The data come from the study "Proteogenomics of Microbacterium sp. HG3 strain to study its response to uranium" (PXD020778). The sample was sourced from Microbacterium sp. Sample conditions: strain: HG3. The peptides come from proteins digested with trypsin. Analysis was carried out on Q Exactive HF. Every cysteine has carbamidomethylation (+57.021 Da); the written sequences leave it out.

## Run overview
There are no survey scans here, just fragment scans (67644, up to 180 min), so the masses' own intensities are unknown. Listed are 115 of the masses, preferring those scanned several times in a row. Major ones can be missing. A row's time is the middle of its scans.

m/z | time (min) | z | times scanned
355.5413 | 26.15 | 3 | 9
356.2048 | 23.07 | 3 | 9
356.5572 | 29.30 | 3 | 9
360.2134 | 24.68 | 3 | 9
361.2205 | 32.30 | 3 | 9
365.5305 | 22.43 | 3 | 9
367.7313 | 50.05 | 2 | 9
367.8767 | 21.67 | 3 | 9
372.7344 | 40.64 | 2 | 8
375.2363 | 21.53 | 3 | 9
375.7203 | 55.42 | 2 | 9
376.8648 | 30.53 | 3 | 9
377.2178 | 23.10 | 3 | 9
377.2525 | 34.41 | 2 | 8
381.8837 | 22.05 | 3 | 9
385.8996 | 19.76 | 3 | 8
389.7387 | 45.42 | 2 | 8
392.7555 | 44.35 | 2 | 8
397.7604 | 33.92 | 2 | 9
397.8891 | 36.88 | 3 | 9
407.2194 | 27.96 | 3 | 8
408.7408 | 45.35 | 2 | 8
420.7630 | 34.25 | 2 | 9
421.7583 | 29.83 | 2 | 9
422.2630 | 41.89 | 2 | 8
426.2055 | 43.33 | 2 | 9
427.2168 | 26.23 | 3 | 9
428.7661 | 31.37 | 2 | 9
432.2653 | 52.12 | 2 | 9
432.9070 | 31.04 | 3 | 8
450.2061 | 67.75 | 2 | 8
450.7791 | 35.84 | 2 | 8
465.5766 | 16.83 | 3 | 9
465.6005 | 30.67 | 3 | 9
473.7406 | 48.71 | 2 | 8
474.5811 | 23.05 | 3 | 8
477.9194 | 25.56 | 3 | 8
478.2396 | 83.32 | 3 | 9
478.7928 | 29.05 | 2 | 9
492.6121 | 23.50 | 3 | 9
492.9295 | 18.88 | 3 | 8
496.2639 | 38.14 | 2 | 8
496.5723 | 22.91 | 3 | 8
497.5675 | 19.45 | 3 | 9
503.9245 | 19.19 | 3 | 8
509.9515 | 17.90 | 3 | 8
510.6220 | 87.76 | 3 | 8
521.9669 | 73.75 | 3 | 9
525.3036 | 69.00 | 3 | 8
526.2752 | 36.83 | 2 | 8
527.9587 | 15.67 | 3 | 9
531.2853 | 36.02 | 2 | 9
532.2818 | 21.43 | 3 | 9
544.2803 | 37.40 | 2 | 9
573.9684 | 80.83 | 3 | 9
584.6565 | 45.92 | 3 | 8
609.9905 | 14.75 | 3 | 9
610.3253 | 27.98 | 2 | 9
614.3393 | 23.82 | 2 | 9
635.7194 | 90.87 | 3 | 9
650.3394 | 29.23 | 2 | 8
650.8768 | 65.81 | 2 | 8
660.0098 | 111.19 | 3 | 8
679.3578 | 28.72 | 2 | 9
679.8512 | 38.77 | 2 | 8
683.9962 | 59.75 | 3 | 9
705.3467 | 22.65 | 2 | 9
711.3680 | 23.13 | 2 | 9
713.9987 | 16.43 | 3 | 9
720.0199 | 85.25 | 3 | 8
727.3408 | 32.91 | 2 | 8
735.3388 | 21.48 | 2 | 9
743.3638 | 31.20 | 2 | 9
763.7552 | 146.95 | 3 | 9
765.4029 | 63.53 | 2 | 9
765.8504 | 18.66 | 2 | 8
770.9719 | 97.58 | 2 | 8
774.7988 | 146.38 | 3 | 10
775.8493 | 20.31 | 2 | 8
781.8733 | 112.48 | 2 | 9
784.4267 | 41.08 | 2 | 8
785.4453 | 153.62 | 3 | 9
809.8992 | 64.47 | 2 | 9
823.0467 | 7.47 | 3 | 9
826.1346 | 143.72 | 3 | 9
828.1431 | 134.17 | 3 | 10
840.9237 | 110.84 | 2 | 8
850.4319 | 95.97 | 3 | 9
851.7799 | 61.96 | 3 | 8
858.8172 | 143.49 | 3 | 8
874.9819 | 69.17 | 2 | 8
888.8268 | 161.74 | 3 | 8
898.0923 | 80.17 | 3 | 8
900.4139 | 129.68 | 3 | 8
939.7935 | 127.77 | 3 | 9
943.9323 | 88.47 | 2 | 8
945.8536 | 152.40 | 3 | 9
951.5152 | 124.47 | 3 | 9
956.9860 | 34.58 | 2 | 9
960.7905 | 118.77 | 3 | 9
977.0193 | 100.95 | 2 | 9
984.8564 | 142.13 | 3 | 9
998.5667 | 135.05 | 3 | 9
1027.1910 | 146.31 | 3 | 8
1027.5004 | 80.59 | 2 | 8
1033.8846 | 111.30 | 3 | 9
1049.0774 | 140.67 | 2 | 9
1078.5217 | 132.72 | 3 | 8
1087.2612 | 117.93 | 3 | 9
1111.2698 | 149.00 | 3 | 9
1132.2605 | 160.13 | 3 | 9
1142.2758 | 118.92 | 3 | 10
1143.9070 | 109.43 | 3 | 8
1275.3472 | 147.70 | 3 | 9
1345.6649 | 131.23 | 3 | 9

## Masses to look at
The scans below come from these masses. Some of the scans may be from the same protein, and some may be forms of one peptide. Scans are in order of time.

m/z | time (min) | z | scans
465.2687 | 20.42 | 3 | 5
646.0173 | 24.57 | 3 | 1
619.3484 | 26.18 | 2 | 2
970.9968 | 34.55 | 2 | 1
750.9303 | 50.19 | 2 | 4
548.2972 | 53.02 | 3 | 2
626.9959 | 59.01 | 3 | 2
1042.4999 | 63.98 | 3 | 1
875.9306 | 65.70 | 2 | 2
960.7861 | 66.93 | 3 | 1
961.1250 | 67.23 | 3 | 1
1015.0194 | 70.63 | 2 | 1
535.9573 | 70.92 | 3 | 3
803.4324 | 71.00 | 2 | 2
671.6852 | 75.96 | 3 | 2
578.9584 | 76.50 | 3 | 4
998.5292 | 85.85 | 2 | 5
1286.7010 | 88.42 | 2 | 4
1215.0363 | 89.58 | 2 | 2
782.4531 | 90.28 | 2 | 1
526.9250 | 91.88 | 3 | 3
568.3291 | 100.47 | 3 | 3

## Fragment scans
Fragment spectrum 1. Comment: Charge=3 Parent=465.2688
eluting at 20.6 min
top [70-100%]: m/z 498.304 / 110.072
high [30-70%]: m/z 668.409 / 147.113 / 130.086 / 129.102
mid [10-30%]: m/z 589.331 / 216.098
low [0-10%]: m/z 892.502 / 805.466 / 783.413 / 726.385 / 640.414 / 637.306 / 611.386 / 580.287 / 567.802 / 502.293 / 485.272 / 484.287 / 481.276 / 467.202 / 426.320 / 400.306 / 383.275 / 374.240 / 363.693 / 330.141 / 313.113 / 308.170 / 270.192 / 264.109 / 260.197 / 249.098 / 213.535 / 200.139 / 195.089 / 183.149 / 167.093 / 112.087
Proposed sequence: RLIDLGHSQNIK
Estimated confidence: 0.99
Peak assignments: {"H immonium": 110.07, "R-NH3 immonium": 112.09, "y(1)-H2O": 129.10, "y(1)-NH3": 130.09, "y(1)": 147.11, "internal-GH-CO": 167.09, "internal-GH": 195.09, "internal-SQ": 216.10, "y(2)": 260.20, "b(2)": 270.19, "internal-LGH": 308.17, "internal-SQN": 330.14, "y(6) 2+": 363.69, "y(3)": 374.24, "b(3)": 383.28, "internal-HSQN": 467.20, "b(4)-NH3": 481.28, "y(4)-H2O": 484.29, "y(4)-NH3": 485.27, "b(4)": 498.30, "y(4)": 502.29, "b(10) 2+": 567.80, "y(5)": 589.33, "b(5)": 611.39, "a(6)": 640.41, "b(6)": 668.41, "y(6)": 726.39, "y(7)": 783.41, "b(7)": 805.47, "b(8)": 892.50}

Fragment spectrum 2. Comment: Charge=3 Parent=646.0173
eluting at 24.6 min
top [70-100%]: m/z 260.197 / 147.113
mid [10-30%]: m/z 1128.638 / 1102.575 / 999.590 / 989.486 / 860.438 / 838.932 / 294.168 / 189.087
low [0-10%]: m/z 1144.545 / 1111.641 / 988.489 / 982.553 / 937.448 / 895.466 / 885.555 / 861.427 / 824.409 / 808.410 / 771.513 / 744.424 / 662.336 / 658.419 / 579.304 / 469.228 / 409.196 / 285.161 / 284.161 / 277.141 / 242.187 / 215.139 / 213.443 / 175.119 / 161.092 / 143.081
Proposed sequence: HRDLGTQENNIRLELK
Estimated confidence: 0.99
Peak assignments: {"y(1)": 147.11, "y(2)-H2O": 242.19, "y(2)": 260.20, "b(2)-NH3": 277.14, "b(2)": 294.17, "b(3)": 409.20, "b(8) 2+": 469.23, "b(5)": 579.30, "y(5)": 658.42, "b(6)-H2O": 662.34, "y(6)": 771.51, "b(7)": 808.41, "b(14) 2+": 838.93, "y(7)": 885.56, "b(15) 2+": 895.47, "b(8)": 937.45, "y(8)-NH3": 982.55, "y(8)": 999.59, "y(9)": 1128.64}

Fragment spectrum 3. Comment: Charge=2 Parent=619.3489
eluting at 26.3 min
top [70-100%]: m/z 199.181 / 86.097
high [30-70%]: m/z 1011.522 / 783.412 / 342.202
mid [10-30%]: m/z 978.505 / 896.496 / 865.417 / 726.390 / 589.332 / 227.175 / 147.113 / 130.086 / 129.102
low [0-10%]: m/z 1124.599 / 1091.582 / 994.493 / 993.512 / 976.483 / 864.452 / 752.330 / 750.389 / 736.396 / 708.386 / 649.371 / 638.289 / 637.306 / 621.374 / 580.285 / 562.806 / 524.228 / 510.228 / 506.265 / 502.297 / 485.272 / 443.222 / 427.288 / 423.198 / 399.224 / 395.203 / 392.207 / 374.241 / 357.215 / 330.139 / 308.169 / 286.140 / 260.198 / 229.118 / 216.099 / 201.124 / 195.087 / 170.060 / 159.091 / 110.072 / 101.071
Against scan 1, the neutral mass is about 156.10 Da lighter. Shared peaks include that scan's y(1), y(2), y(3), y(4), y(5), y(6) and y(7). Shifted by that mass: scan 1's b(3) to 227.18 (b(2) here), b(4) to 342.20 (b(3) here), b(7) to 649.37 (b(6) here), b(8) to 736.40 (b(7) here).
Proposed sequence: LIDLGHSQNIK
Estimated confidence: 0.99
Peak assignments: {"L/I immonium": 86.10, "Q immonium": 101.07, "H immonium": 110.07, "y(1)-H2O": 129.10, "y(1)-NH3": 130.09, "y(1)": 147.11, "internal-GH": 195.09, "a(2)": 199.18, "internal-ID-CO": 201.12, "internal-SQ": 216.10, "b(2)": 227.18, "internal-ID": 229.12, "y(2)": 260.20, "internal-DLG": 286.14, "internal-SQN": 330.14, "b(3)": 342.20, "y(3)-NH3": 357.22, "y(3)": 374.24, "y(7) 2+": 392.21, "internal-LGHS": 395.20, "internal-IDLG": 399.22, "internal-DLGH": 423.20, "internal-SQNI": 443.22, "y(4)-NH3": 485.27, "y(4)": 502.30, "y(9) 2+": 506.27, "y(10) 2+": 562.81, "y(5)": 589.33, "a(6)": 621.37, "b(6)": 649.37, "y(6)-H2O": 708.39, "y(6)": 726.39, "b(7)": 736.40, "y(7)": 783.41, "b(8)": 864.45, "y(8)": 896.50, "b(9)": 978.51, "y(9)-H2O": 993.51, "y(9)-NH3": 994.49, "y(9)": 1011.52, "b(10)": 1091.58, "y(10)": 1124.60}

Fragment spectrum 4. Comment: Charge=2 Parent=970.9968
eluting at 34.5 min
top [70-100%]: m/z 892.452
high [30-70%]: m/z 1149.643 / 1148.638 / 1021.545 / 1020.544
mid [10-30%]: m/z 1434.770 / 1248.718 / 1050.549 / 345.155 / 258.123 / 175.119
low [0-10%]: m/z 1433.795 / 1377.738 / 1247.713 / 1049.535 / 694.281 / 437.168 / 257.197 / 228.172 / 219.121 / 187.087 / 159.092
Proposed sequence: AWSYGEVKKPETINYR
Estimated confidence: 0.99
Peak assignments: {"W immonium": 159.09, "y(1)": 175.12, "internal-VK": 228.17, "internal-KK": 257.20, "b(2)": 258.12, "b(3)": 345.16, "internal-SYGE": 437.17, "b(6)": 694.28, "y(7)": 892.45, "y(8)": 1020.54, "a(9)": 1021.55, "b(9)": 1049.54, "y(9)": 1148.64, "y(9) isotope": 1149.64, "y(10)": 1247.71}

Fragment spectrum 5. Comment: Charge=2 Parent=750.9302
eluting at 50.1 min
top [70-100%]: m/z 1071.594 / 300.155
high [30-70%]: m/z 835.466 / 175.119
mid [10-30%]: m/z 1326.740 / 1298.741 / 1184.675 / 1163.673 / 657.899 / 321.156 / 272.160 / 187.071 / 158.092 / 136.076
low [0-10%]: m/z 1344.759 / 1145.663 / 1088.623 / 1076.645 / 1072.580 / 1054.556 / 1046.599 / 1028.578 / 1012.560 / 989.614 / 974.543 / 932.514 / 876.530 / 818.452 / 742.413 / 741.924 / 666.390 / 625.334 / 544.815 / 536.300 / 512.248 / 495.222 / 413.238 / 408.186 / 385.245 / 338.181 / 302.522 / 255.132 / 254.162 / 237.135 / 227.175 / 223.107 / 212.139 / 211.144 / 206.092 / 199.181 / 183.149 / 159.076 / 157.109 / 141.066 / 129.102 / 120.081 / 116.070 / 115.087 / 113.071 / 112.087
Proposed sequence: GEIIPRPIISSYR
Estimated confidence: 0.99
Peak assignments: {"R-NH3 immonium": 112.09, "Y immonium": 136.08, "y(1)-H2O": 157.11, "y(1)-NH3": 158.09, "a(2)": 159.08, "y(1)": 175.12, "internal-IP-CO": 183.15, "b(2)": 187.07, "internal-II-CO": 199.18, "internal-IP": 211.14, "internal-II": 227.18, "internal-PR": 254.16, "a(3)": 272.16, "b(3)": 300.16, "y(2)-NH3": 321.16, "y(2)": 338.18, "a(4)": 385.25, "y(3)-NH3": 408.19, "b(4)": 413.24, "y(4)-NH3": 495.22, "y(4)": 512.25, "y(9)-NH3 2+": 536.30, "y(9) 2+": 544.82, "y(5)": 625.33, "y(11) 2+": 657.90, "b(6)": 666.39, "parent-H2O 2+": 741.92, "parent-NH3 2+": 742.41, "y(7)": 835.47, "b(8)": 876.53, "y(8)-NH3": 974.54, "b(9)": 989.61, "y(9)-NH3": 1071.59, "b(10)": 1076.65, "y(9)": 1088.62, "b(11)-H2O": 1145.66, "b(11)": 1163.67, "y(10)-NH3": 1184.68, "a(12)": 1298.74, "b(12)": 1326.74}

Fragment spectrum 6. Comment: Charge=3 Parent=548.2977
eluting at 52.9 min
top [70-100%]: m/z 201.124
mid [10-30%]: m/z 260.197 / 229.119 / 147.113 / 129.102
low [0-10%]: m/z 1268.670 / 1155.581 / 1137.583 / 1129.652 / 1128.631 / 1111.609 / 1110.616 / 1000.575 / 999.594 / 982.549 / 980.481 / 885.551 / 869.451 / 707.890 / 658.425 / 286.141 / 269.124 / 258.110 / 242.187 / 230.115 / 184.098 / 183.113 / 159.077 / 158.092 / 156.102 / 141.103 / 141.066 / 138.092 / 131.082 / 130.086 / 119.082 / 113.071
Against scan 2, the neutral mass is about 293.16 Da lighter. Shared peaks include scan 2's y(1), y(2), y(5), y(7), y(8) and y(9). Shifted by that mass: scan 2's b(5) to 286.14 (b(3) here).
Proposed sequence: DLGTQENNIRLELK
Estimated confidence: 0.99
Peak assignments: {"y(1)-H2O": 129.10, "y(1)-NH3": 130.09, "internal-GT-CO": 131.08, "internal-GT-H2O": 141.07, "y(1)": 147.11, "internal-GT": 159.08, "a(2)": 201.12, "b(2)": 229.12, "internal-TQ": 230.12, "y(2)-H2O": 242.19, "internal-QE": 258.11, "y(2)": 260.20, "b(3)": 286.14, "y(5)": 658.43, "y(12) 2+": 707.89, "y(7)": 885.55, "y(8)": 999.59, "y(9)-NH3": 1111.61, "y(9)": 1128.63}

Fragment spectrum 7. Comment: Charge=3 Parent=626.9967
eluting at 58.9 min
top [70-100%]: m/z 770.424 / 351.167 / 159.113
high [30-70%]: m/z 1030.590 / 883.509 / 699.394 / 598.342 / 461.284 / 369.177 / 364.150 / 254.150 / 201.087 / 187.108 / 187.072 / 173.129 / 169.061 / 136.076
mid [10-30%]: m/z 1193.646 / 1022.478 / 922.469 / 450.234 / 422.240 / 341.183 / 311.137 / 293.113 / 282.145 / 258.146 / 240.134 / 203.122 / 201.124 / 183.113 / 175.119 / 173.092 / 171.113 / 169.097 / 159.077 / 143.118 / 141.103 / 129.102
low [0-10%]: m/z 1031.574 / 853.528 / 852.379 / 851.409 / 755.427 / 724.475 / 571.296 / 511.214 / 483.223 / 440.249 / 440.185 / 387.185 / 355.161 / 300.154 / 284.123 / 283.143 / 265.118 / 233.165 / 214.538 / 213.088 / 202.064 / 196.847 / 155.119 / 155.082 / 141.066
Proposed sequence: EGLSVAEYFIATHGTRK
Estimated confidence: 0.99
Peak assignments: {"y(1)-H2O": 129.10, "Y immonium": 136.08, "internal-GL-CO": 143.12, "internal-AT-H2O": 155.08, "a(2)": 159.08, "internal-SV-CO": 159.11, "b(2)-H2O": 169.06, "internal-SV-H2O": 169.10, "internal-GL": 171.11, "internal-AT": 173.09, "internal-LS-CO": 173.13, "internal-LS-H2O": 183.11, "b(2)": 187.07, "internal-SV": 187.11, "internal-AE": 201.09, "internal-LS": 201.12, "internal-GLS-H2O": 240.13, "internal-GLS": 258.15, "internal-EY-CO": 265.12, "b(3)-H2O": 282.15, "internal-YF-CO": 283.14, "internal-EY": 293.11, "b(3)": 300.15, "internal-YF": 311.14, "internal-AEY": 364.15, "b(4)-H2O": 369.18, "b(4)": 387.19, "internal-EYF": 440.19, "y(4)": 461.28, "y(5)": 598.34, "y(6)": 699.39, "y(7)": 770.42, "y(8)": 883.51, "y(9)": 1030.59, "y(10)": 1193.65}

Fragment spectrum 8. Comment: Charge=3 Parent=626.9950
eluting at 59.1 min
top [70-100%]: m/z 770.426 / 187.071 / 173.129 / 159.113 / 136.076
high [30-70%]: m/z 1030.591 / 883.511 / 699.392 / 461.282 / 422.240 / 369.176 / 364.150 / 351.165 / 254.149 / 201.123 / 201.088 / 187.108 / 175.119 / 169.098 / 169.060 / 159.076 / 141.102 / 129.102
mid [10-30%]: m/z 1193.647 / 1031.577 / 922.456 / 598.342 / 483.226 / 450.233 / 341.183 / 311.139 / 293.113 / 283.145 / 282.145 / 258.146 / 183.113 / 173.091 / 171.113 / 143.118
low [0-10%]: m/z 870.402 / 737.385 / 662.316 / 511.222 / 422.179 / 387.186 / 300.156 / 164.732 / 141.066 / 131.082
Same precursor as scan 7 and at about the same time. The peaks in common include that scan's b(4), y(4), y(5), y(6), y(7), y(8), y(9) and y(10).
Proposed sequence: EGLSVAEYFIATHGTRK
Estimated confidence: 0.99
Peak assignments: {"y(1)-H2O": 129.10, "Y immonium": 136.08, "internal-GL-CO": 143.12, "a(2)": 159.08, "internal-SV-CO": 159.11, "b(2)-H2O": 169.06, "internal-SV-H2O": 169.10, "internal-GL": 171.11, "internal-AT": 173.09, "internal-LS-CO": 173.13, "internal-LS-H2O": 183.11, "b(2)": 187.07, "internal-SV": 187.11, "internal-AE": 201.09, "internal-LS": 201.12, "internal-GLS": 258.15, "b(3)-H2O": 282.15, "internal-YF-CO": 283.15, "internal-EY": 293.11, "b(3)": 300.16, "internal-YF": 311.14, "internal-AEY": 364.15, "b(4)-H2O": 369.18, "b(4)": 387.19, "y(4)": 461.28, "internal-AEYF": 511.22, "y(5)": 598.34, "y(6)": 699.39, "y(7)": 770.43, "y(8)": 883.51, "y(9)": 1030.59, "y(10)": 1193.65}

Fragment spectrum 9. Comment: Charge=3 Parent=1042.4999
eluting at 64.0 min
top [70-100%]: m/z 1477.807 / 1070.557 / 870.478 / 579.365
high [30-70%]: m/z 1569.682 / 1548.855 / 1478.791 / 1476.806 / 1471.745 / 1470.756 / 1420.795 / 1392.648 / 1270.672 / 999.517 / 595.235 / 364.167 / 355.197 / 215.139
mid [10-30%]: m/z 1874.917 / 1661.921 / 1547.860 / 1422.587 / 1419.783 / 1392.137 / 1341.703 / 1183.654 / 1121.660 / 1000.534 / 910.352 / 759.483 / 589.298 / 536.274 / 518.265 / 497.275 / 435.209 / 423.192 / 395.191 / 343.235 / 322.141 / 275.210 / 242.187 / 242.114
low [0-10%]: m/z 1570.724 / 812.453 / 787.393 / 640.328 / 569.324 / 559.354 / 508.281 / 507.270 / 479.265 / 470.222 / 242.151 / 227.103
Proposed sequence: TLKPEKDGLFGEQIFGPSRDWECACGK
Estimated confidence: 0.90
Peak assignments: {"b(2)": 215.14, "internal-GPS": 242.11, "b(3)": 343.24, "internal-KPE": 355.20, "y(3)": 364.17, "y(4)": 435.21, "internal-EQIF": 518.27, "b(5)": 569.32, "y(5)": 595.24, "internal-PEKDGL": 640.33, "b(7)": 812.45, "y(7)": 910.35, "y(24) 2+": 1392.14, "y(24) 2+ isotope": 1392.65, "y(12)": 1422.59, "y(13)": 1569.68}
Probable second peptide in the scan: TTGYLAGPSDVYVSLGQVKK/2 at m/z 1042.06, with y(2) 275.21, b(4) 423.19, b(5) 536.27, y(5) 559.35, y(13) 1419.78, y(14) 1476.81

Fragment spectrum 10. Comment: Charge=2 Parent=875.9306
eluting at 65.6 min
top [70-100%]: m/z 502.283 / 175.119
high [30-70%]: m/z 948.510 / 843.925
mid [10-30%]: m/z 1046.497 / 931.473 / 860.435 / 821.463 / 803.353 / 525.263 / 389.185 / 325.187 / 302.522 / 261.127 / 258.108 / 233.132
Proposed sequence: M[+15.9949]LQEAVDALFDNGRR
Estimated confidence: 0.90
Peak assignments: {"y(1)": 175.12, "a(2)": 233.13, "internal-QE": 258.11, "b(2)": 261.13, "b(3)-CH4SO": 325.19, "b(3)": 389.19, "y(4)": 502.28, "b(5)-CH4SO": 525.26, "b(7)": 803.35, "y(7)-NH3": 860.44, "y(8)-NH3": 931.47, "y(8)": 948.51, "y(9)-NH3": 1046.50}

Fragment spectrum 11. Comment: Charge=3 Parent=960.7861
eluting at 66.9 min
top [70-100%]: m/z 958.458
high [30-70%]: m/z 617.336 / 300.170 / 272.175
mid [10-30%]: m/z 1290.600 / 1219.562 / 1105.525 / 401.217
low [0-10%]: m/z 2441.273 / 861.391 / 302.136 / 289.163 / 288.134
Proposed sequence: IWTEATDEVQAAM[+15.9949]KANFPEDNTINR
Estimated confidence: 0.90
Peak assignments: {"a(2)": 272.18, "internal-WT": 288.13, "y(2)": 289.16, "b(2)": 300.17, "internal-TEA": 302.14, "b(3)": 401.22, "y(5)": 617.34, "y(8)": 958.46, "y(9)": 1105.53, "y(10)": 1219.56, "y(11)": 1290.60}

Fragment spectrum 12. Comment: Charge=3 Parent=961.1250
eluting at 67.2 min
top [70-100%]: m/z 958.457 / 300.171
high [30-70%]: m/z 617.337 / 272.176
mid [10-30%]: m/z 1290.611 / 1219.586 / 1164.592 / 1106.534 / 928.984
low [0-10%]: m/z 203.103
Proposed sequence: IWTEATDEVQAAM[+15.9949]KANFPEDNTINR isolated at M+1
Estimated confidence: 0.60
Peak assignments: {"a(2)": 272.18, "b(2)": 300.17, "y(5)": 617.34, "y(8)": 958.46, "y(11)": 1290.61}

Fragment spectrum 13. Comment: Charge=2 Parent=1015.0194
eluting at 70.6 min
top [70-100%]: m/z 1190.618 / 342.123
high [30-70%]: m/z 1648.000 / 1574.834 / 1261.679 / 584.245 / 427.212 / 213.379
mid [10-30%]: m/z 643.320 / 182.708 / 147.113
Proposed sequence: M[+15.9949]GHIELAAPVTHIWYFK
Estimated confidence: 0.90
Peak assignments: {"y(1)": 147.11, "b(3)": 342.12, "b(5)": 584.25, "y(4)": 643.32, "y(9)": 1190.62, "y(10)": 1261.68, "y(13)": 1574.83}

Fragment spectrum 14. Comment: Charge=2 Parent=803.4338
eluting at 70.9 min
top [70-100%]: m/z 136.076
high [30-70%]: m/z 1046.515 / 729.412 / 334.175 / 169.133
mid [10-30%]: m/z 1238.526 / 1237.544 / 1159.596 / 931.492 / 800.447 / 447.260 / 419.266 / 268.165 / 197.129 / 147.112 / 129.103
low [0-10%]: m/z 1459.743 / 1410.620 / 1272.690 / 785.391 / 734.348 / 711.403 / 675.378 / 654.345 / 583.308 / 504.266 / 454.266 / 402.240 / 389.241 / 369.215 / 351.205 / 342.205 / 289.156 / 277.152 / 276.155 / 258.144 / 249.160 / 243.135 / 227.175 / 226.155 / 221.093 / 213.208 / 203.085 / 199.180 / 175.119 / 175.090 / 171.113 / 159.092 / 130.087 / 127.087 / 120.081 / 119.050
Proposed sequence: LGYLLDMAPKDLEK
Estimated confidence: 0.99
Peak assignments: {"y(1)-H2O": 129.10, "y(1)-NH3": 130.09, "Y immonium": 136.08, "y(1)": 147.11, "b(2)": 171.11, "internal-MA-CO": 175.09, "internal-LL-CO": 199.18, "internal-MA": 203.09, "internal-GY": 221.09, "internal-PK": 226.16, "internal-LL": 227.18, "internal-LE": 243.14, "internal-YL-CO": 249.16, "y(2)-H2O": 258.14, "y(2)": 276.16, "internal-YL": 277.15, "b(3)": 334.18, "y(3)": 389.24, "a(4)": 419.27, "b(4)": 447.26, "internal-PKDL": 454.27, "y(4)": 504.27, "internal-PKDLE": 583.31, "b(6)": 675.38, "y(6)-H2O": 711.40, "y(6)": 729.41, "y(7)": 800.45, "y(8)": 931.49, "y(9)": 1046.52, "y(10)": 1159.60, "y(11)": 1272.69, "b(13)": 1459.74}

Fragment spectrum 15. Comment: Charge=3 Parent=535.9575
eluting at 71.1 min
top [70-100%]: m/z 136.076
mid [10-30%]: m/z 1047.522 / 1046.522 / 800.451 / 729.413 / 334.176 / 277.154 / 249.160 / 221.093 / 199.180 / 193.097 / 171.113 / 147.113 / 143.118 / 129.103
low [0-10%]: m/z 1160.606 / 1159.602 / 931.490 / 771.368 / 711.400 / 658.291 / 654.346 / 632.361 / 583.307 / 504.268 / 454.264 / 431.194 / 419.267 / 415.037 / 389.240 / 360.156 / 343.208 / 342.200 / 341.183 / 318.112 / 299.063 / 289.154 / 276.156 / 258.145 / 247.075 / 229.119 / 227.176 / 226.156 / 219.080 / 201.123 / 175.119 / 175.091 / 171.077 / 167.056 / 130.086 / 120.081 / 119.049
Same neutral mass as scan 14, at another charge and at about the same time. The peaks in common include scan 14's y(2), y(3), y(4), y(6), y(7), y(8), y(9) and y(10).
Proposed sequence: LGYLLDMAPKDLEK
Estimated confidence: 0.99
Peak assignments: {"y(1)-H2O": 129.10, "y(1)-NH3": 130.09, "Y immonium": 136.08, "a(2)": 143.12, "y(1)": 147.11, "b(2)": 171.11, "internal-GY-CO": 193.10, "internal-LL-CO": 199.18, "internal-LD-CO": 201.12, "internal-DM-CO": 219.08, "internal-GY": 221.09, "internal-PK": 226.16, "internal-LL": 227.18, "internal-LD": 229.12, "internal-DM": 247.08, "internal-YL-CO": 249.16, "y(2)-H2O": 258.15, "y(2)": 276.16, "internal-YL": 277.15, "internal-DMA": 318.11, "b(3)": 334.18, "internal-PKD": 341.18, "internal-LLD": 342.20, "internal-LDM": 360.16, "y(3)": 389.24, "internal-LDMA": 431.19, "internal-PKDL": 454.26, "y(4)": 504.27, "internal-PKDLE": 583.31, "y(5)": 632.36, "y(6)-H2O": 711.40, "y(6)": 729.41, "y(7)": 800.45, "y(8)": 931.49, "y(9)": 1046.52, "y(9) isotope": 1047.52, "y(10)": 1159.60, "y(10) isotope": 1160.61}

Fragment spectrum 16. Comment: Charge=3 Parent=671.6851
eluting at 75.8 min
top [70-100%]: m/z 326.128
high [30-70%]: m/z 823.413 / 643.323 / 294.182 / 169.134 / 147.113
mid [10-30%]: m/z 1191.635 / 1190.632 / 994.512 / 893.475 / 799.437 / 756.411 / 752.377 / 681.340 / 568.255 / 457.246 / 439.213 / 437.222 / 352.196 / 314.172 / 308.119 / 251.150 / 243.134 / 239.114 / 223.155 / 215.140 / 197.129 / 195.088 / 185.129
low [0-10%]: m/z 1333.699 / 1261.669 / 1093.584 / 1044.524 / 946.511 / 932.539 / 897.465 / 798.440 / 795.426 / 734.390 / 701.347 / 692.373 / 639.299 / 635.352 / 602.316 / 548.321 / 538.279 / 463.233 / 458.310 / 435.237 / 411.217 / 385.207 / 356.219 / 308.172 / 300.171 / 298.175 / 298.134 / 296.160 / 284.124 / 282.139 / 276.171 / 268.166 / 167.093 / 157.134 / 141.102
Relative to scan 13, this peptide measures about 15.99 Da lighter. Shared peaks include scan 13's y(1), y(4), y(9) and y(10). Shifted by that mass: that scan's b(3) to 326.13, b(5) to 568.26.
Proposed sequence: MGHIELAAPVTHIWYFK
Estimated confidence: 0.99
Peak assignments: {"y(1)": 147.11, "internal-LA-CO": 157.13, "internal-GH-CO": 167.09, "internal-PV-CO": 169.13, "internal-LA": 185.13, "internal-GH": 195.09, "internal-PV": 197.13, "internal-IE-CO": 215.14, "internal-HI-CO": 223.16, "internal-TH": 239.11, "internal-IE": 243.13, "internal-HI": 251.15, "internal-APV": 268.17, "y(2)-H2O": 276.17, "y(2)": 294.18, "internal-ELA-H2O": 296.16, "a(3)": 298.13, "internal-PVT": 298.18, "internal-IW": 300.17, "b(3)-H2O": 308.12, "internal-GHI": 308.17, "internal-ELA": 314.17, "b(3)": 326.13, "internal-THI": 352.20, "internal-IEL": 356.22, "internal-ELAA": 385.21, "a(4)": 411.22, "internal-PVTH": 435.24, "b(4)": 439.21, "y(3)": 457.25, "internal-IWY": 463.23, "internal-THIW": 538.28, "internal-PVTHI": 548.32, "b(5)": 568.26, "y(4)": 643.32, "b(6)": 681.34, "b(7)": 752.38, "y(5)": 756.41, "b(8)": 823.41, "y(6)": 893.48, "y(7)": 994.51, "y(8)": 1093.58, "y(9)": 1190.63, "y(9) isotope": 1191.64, "y(10)": 1261.67}

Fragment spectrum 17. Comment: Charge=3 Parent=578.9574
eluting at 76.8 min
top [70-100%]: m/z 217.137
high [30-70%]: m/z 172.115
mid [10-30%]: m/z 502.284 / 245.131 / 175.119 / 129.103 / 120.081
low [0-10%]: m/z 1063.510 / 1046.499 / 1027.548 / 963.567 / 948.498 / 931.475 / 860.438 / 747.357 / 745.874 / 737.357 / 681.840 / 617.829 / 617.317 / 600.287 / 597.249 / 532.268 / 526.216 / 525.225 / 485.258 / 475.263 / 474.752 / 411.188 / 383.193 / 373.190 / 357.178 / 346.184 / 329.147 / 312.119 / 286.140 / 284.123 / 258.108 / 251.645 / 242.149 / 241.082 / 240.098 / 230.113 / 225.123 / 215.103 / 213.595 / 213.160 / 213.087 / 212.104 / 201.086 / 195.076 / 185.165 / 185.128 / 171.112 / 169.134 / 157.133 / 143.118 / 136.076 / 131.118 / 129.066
Compared with scan 10, this peptide measures about 16.00 Da lighter. The peaks in common include scan 10's y(1), y(4) and y(8). Shifted by that mass: scan 10's b(2) to 245.13, b(3) to 373.19.
Proposed sequence: MLQEAVDALFDNGRR
Estimated confidence: 0.99
Peak assignments: {"F immonium": 120.08, "internal-AV-CO": 143.12, "internal-AL-CO": 157.13, "internal-AV": 171.11, "y(1)": 175.12, "internal-AL": 185.13, "internal-EA": 201.09, "internal-VD": 215.10, "a(2)": 217.14, "internal-QE-CO": 230.11, "internal-QE-H2O": 240.10, "internal-LQ": 242.15, "b(2)": 245.13, "y(4) 2+": 251.65, "internal-QE": 258.11, "internal-AVD": 286.14, "internal-QEA": 329.15, "internal-AVDA": 357.18, "b(3)": 373.19, "y(8) 2+": 474.75, "y(4)-NH3": 485.26, "y(4)": 502.28, "y(9) 2+": 532.27, "y(5)-NH3": 600.29, "y(5)": 617.32, "y(12) 2+": 681.84, "y(13)-NH3 2+": 737.36, "y(13) 2+": 745.87, "y(6)-NH3": 747.36, "y(7)-NH3": 860.44, "y(8)-NH3": 931.48, "y(8)": 948.50, "y(9)-NH3": 1046.50}

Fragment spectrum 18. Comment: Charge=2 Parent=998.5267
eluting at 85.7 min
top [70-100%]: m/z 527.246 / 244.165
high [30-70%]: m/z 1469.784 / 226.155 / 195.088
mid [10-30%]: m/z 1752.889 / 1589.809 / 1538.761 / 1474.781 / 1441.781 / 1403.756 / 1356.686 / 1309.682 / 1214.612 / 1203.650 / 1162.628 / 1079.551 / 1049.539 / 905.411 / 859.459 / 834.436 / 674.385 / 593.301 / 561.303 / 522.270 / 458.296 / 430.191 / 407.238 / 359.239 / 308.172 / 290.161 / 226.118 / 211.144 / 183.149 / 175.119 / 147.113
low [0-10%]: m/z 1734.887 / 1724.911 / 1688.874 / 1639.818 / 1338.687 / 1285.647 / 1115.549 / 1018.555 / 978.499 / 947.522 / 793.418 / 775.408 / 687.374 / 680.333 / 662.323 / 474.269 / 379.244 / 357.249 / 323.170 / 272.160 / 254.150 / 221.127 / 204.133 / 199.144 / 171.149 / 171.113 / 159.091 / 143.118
Proposed sequence: HGLVDASLGQAIFNDTLPK
Estimated confidence: 0.99
Peak assignments: {"internal-GL-CO": 143.12, "y(1)": 147.11, "internal-GL": 171.11, "internal-LP-CO": 183.15, "b(2)": 195.09, "internal-LP": 211.14, "y(2)-H2O": 226.16, "y(2)": 244.17, "internal-ASL-H2O": 254.15, "internal-ASL": 272.16, "b(3)-H2O": 290.16, "b(3)": 308.17, "y(3)": 357.25, "a(4)": 379.24, "b(4)": 407.24, "y(4)": 458.30, "b(5)": 522.27, "b(6)": 593.30, "b(7)-H2O": 662.32, "b(7)": 680.33, "y(6)": 687.37, "b(8)-H2O": 775.41, "b(8)": 793.42, "y(7)": 834.44, "y(8)": 947.52, "b(10)": 978.50, "y(9)": 1018.56, "b(11)": 1049.54, "b(12)": 1162.63, "y(11)": 1203.65, "b(13)": 1309.68, "y(13)": 1403.76, "y(14)": 1474.78, "b(15)": 1538.76, "y(15)": 1589.81, "b(16)": 1639.82, "y(16)": 1688.87, "b(17)-H2O": 1734.89, "b(17)": 1752.89}

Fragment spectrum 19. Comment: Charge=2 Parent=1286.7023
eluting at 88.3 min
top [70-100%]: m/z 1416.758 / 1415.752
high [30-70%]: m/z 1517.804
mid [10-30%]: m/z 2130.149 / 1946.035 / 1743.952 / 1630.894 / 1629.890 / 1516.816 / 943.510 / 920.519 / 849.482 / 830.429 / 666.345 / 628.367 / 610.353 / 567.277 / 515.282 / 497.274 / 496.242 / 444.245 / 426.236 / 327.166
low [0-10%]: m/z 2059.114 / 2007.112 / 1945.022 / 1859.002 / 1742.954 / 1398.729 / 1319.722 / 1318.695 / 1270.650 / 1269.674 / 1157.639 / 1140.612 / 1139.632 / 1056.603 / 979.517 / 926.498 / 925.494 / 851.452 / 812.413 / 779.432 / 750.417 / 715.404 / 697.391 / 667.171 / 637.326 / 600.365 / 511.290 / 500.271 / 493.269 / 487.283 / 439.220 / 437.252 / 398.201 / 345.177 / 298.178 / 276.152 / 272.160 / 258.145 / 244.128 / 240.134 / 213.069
Proposed sequence: SGVTVALSDILTPPNKAEIVAGYEK
Estimated confidence: 0.99
Peak assignments: {"b(3)": 244.13, "y(2)-H2O": 258.15, "internal-TVA": 272.16, "y(2)": 276.15, "b(4)-H2O": 327.17, "b(4)": 345.18, "b(5)-H2O": 426.24, "internal-PPNK": 437.25, "y(3)": 439.22, "b(5)": 444.25, "y(4)": 496.24, "b(6)-H2O": 497.27, "b(6)": 515.28, "y(5)": 567.28, "b(7)-H2O": 610.35, "b(7)": 628.37, "internal-PPNKAE": 637.33, "y(6)": 666.35, "b(8)-H2O": 697.39, "b(8)": 715.40, "y(7)": 779.43, "b(9)-H2O": 812.41, "b(9)": 830.43, "b(10)-H2O": 925.49, "b(10)": 943.51, "y(9)": 979.52, "b(11)": 1056.60, "b(12)-H2O": 1139.63, "b(23)-NH3 2+": 1140.61, "b(12)": 1157.64, "y(12)": 1318.70, "y(13)-NH3": 1398.73, "y(13)": 1415.75, "y(13) isotope": 1416.76, "y(14)": 1516.82, "y(15)": 1629.89, "y(15) isotope": 1630.89, "y(16)": 1742.95, "y(18)": 1945.02, "b(21)-H2O": 2059.11}

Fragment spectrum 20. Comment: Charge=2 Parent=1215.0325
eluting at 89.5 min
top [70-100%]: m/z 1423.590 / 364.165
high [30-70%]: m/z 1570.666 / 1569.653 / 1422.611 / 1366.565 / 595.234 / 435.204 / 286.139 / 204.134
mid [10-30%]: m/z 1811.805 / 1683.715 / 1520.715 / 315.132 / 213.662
Against scan 9, the neutral mass is about 696.43 Da lighter. Shared peaks include that scan's y(3), y(4), y(5) and y(13).
Proposed sequence: DGLFGEQIFGPSRDWECACGK
Estimated confidence: 0.90
Peak assignments: {"y(2)": 204.13, "b(3)": 286.14, "internal-GEQ": 315.13, "y(3)": 364.17, "y(4)": 435.20, "y(5)": 595.23, "y(13)": 1569.65}

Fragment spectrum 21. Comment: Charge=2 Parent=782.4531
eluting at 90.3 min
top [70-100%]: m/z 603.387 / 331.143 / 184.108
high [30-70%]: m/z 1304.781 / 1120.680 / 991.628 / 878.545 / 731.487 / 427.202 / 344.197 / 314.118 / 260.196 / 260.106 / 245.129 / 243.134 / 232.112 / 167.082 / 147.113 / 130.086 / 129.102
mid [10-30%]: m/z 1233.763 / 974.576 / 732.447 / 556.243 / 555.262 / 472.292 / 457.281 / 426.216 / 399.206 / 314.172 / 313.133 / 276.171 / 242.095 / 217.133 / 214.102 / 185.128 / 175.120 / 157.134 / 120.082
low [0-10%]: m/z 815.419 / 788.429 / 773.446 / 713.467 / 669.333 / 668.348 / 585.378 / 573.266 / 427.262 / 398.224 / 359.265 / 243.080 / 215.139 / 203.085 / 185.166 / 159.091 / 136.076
Proposed sequence: QMALELFKPFVIK
Estimated confidence: 0.99
Peak assignments: {"F immonium": 120.08, "y(1)-H2O": 129.10, "y(1)-NH3": 130.09, "y(1)": 147.11, "internal-AL-CO": 157.13, "internal-AL": 185.13, "internal-MA": 203.09, "internal-LE-CO": 215.14, "internal-PF-CO": 217.13, "a(2)": 232.11, "b(2)-H2O": 242.10, "b(2)-NH3": 243.08, "internal-LE": 243.13, "internal-PF": 245.13, "b(2)": 260.11, "y(2)": 260.20, "internal-FK": 276.17, "b(3)-H2O": 313.13, "b(3)-NH3": 314.12, "internal-ALE": 314.17, "b(3)": 331.14, "internal-PFV": 344.20, "y(3)": 359.27, "b(4)-H2O": 426.22, "b(4)-NH3": 427.20, "internal-PFVI": 457.28, "internal-KPFV": 472.29, "b(5)-H2O": 555.26, "b(5)-NH3": 556.24, "b(5)": 573.27, "y(5)": 603.39, "b(6)-H2O": 668.35, "b(6)-NH3": 669.33, "y(6)": 731.49, "parent-H2O 2+": 773.45, "b(7)-H2O": 815.42, "y(7)": 878.55, "y(8)": 991.63, "y(9)": 1120.68, "y(10)": 1233.76, "y(11)": 1304.78}

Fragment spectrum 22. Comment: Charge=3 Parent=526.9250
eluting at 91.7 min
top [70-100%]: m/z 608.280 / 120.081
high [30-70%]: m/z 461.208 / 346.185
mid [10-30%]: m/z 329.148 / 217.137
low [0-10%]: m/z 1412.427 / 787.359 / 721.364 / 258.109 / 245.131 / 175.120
Relative to scan 17, this peptide measures about 156.10 Da lighter. Shared peaks include scan 17's b(2) and y(1). Moved by the same mass: scan 17's y(4) to 346.19 (y(3) here), y(5) to 461.21 (y(4) here).
Proposed sequence: MLQEAVDALFDNGR
Estimated confidence: 0.99
Peak assignments: {"F immonium": 120.08, "y(1)": 175.12, "a(2)": 217.14, "b(2)": 245.13, "internal-QE": 258.11, "internal-QEA": 329.15, "y(3)": 346.19, "y(4)": 461.21, "y(5)": 608.28, "y(6)": 721.36, "b(7)": 787.36}

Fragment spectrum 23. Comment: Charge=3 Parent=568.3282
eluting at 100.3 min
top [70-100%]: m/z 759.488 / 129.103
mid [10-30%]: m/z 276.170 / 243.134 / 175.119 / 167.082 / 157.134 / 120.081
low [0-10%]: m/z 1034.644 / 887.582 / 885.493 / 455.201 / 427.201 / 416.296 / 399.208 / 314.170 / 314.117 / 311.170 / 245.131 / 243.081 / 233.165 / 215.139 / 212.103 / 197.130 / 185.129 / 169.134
Proposed sequence: [-17.0265]-QMALELFKPFVIKR
Estimated confidence: 0.99
Peak assignments: {"F immonium": 120.08, "y(1)": 175.12, "b(2)": 243.08, "b(3)": 314.12, "internal-ALE": 314.17, "a(4)": 399.21, "y(3)": 416.30, "b(4)": 427.20, "y(6)": 759.49, "y(7)": 887.58, "y(8)": 1034.64}

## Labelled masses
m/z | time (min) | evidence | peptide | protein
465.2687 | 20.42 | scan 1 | RLIDLGHSQNIK | rpoC
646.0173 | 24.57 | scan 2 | HRDLGTQENNIRLELK | rpoC
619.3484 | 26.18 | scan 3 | LIDLGHSQNIK | rpoC
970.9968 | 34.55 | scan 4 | AWSYGEVKKPETINYR | rpoC
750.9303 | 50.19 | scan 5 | GEIIPRPIISSYR | rpoC
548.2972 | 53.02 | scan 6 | DLGTQENNIRLELK | rpoC
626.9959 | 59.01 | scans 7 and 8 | EGLSVAEYFIATHGTRK | rpoC
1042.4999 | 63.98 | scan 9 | TLKPEKDGLFGEQIFGPSRDWECACGK | rpoC
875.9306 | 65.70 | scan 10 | M[+15.9949]LQEAVDALFDNGRR | rpoC
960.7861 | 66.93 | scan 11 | IWTEATDEVQAAM[+15.9949]KANFPEDNTINR | rpoC
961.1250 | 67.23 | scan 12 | IWTEATDEVQAAM[+15.9949]KANFPEDNTINR isolated at M+1 (uncertain) | rpoC, if the peptide is right
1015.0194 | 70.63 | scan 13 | M[+15.9949]GHIELAAPVTHIWYFK | rpoC
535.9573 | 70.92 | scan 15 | LGYLLDMAPKDLEK | rpoC
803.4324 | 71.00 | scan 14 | LGYLLDMAPKDLEK | rpoC
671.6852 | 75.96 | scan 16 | MGHIELAAPVTHIWYFK | rpoC
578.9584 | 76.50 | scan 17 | MLQEAVDALFDNGRR | rpoC
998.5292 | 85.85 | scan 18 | HGLVDASLGQAIFNDTLPK | rpoC
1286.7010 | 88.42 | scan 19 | SGVTVALSDILTPPNKAEIVAGYEK | rpoC
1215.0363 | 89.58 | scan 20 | DGLFGEQIFGPSRDWECACGK | rpoC
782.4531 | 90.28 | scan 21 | QMALELFKPFVIK | rpoC
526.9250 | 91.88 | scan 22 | MLQEAVDALFDNGR | rpoC
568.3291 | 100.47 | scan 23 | [-17.0265]-QMALELFKPFVIKR | rpoC

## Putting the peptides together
- Scans 1, 2, 3, 4, 5, 6, 7, 8, 9, 10, 11, 13, 14, 15, 16, 17, 18, 19, 20, 21, 22 and 23: 18 peptides of DNA-directed RNA polymerase subunit beta' (rpoC, A0AAJ5VCT3, Microbacterium maritypicum). These scans cover residues 22-64, 92-108, 114-127, 145-160, 373-387, 446-470, 644-662, 710-734, 760-784 and 812-841 of its 1291 residues. Scan 12 may belong here too.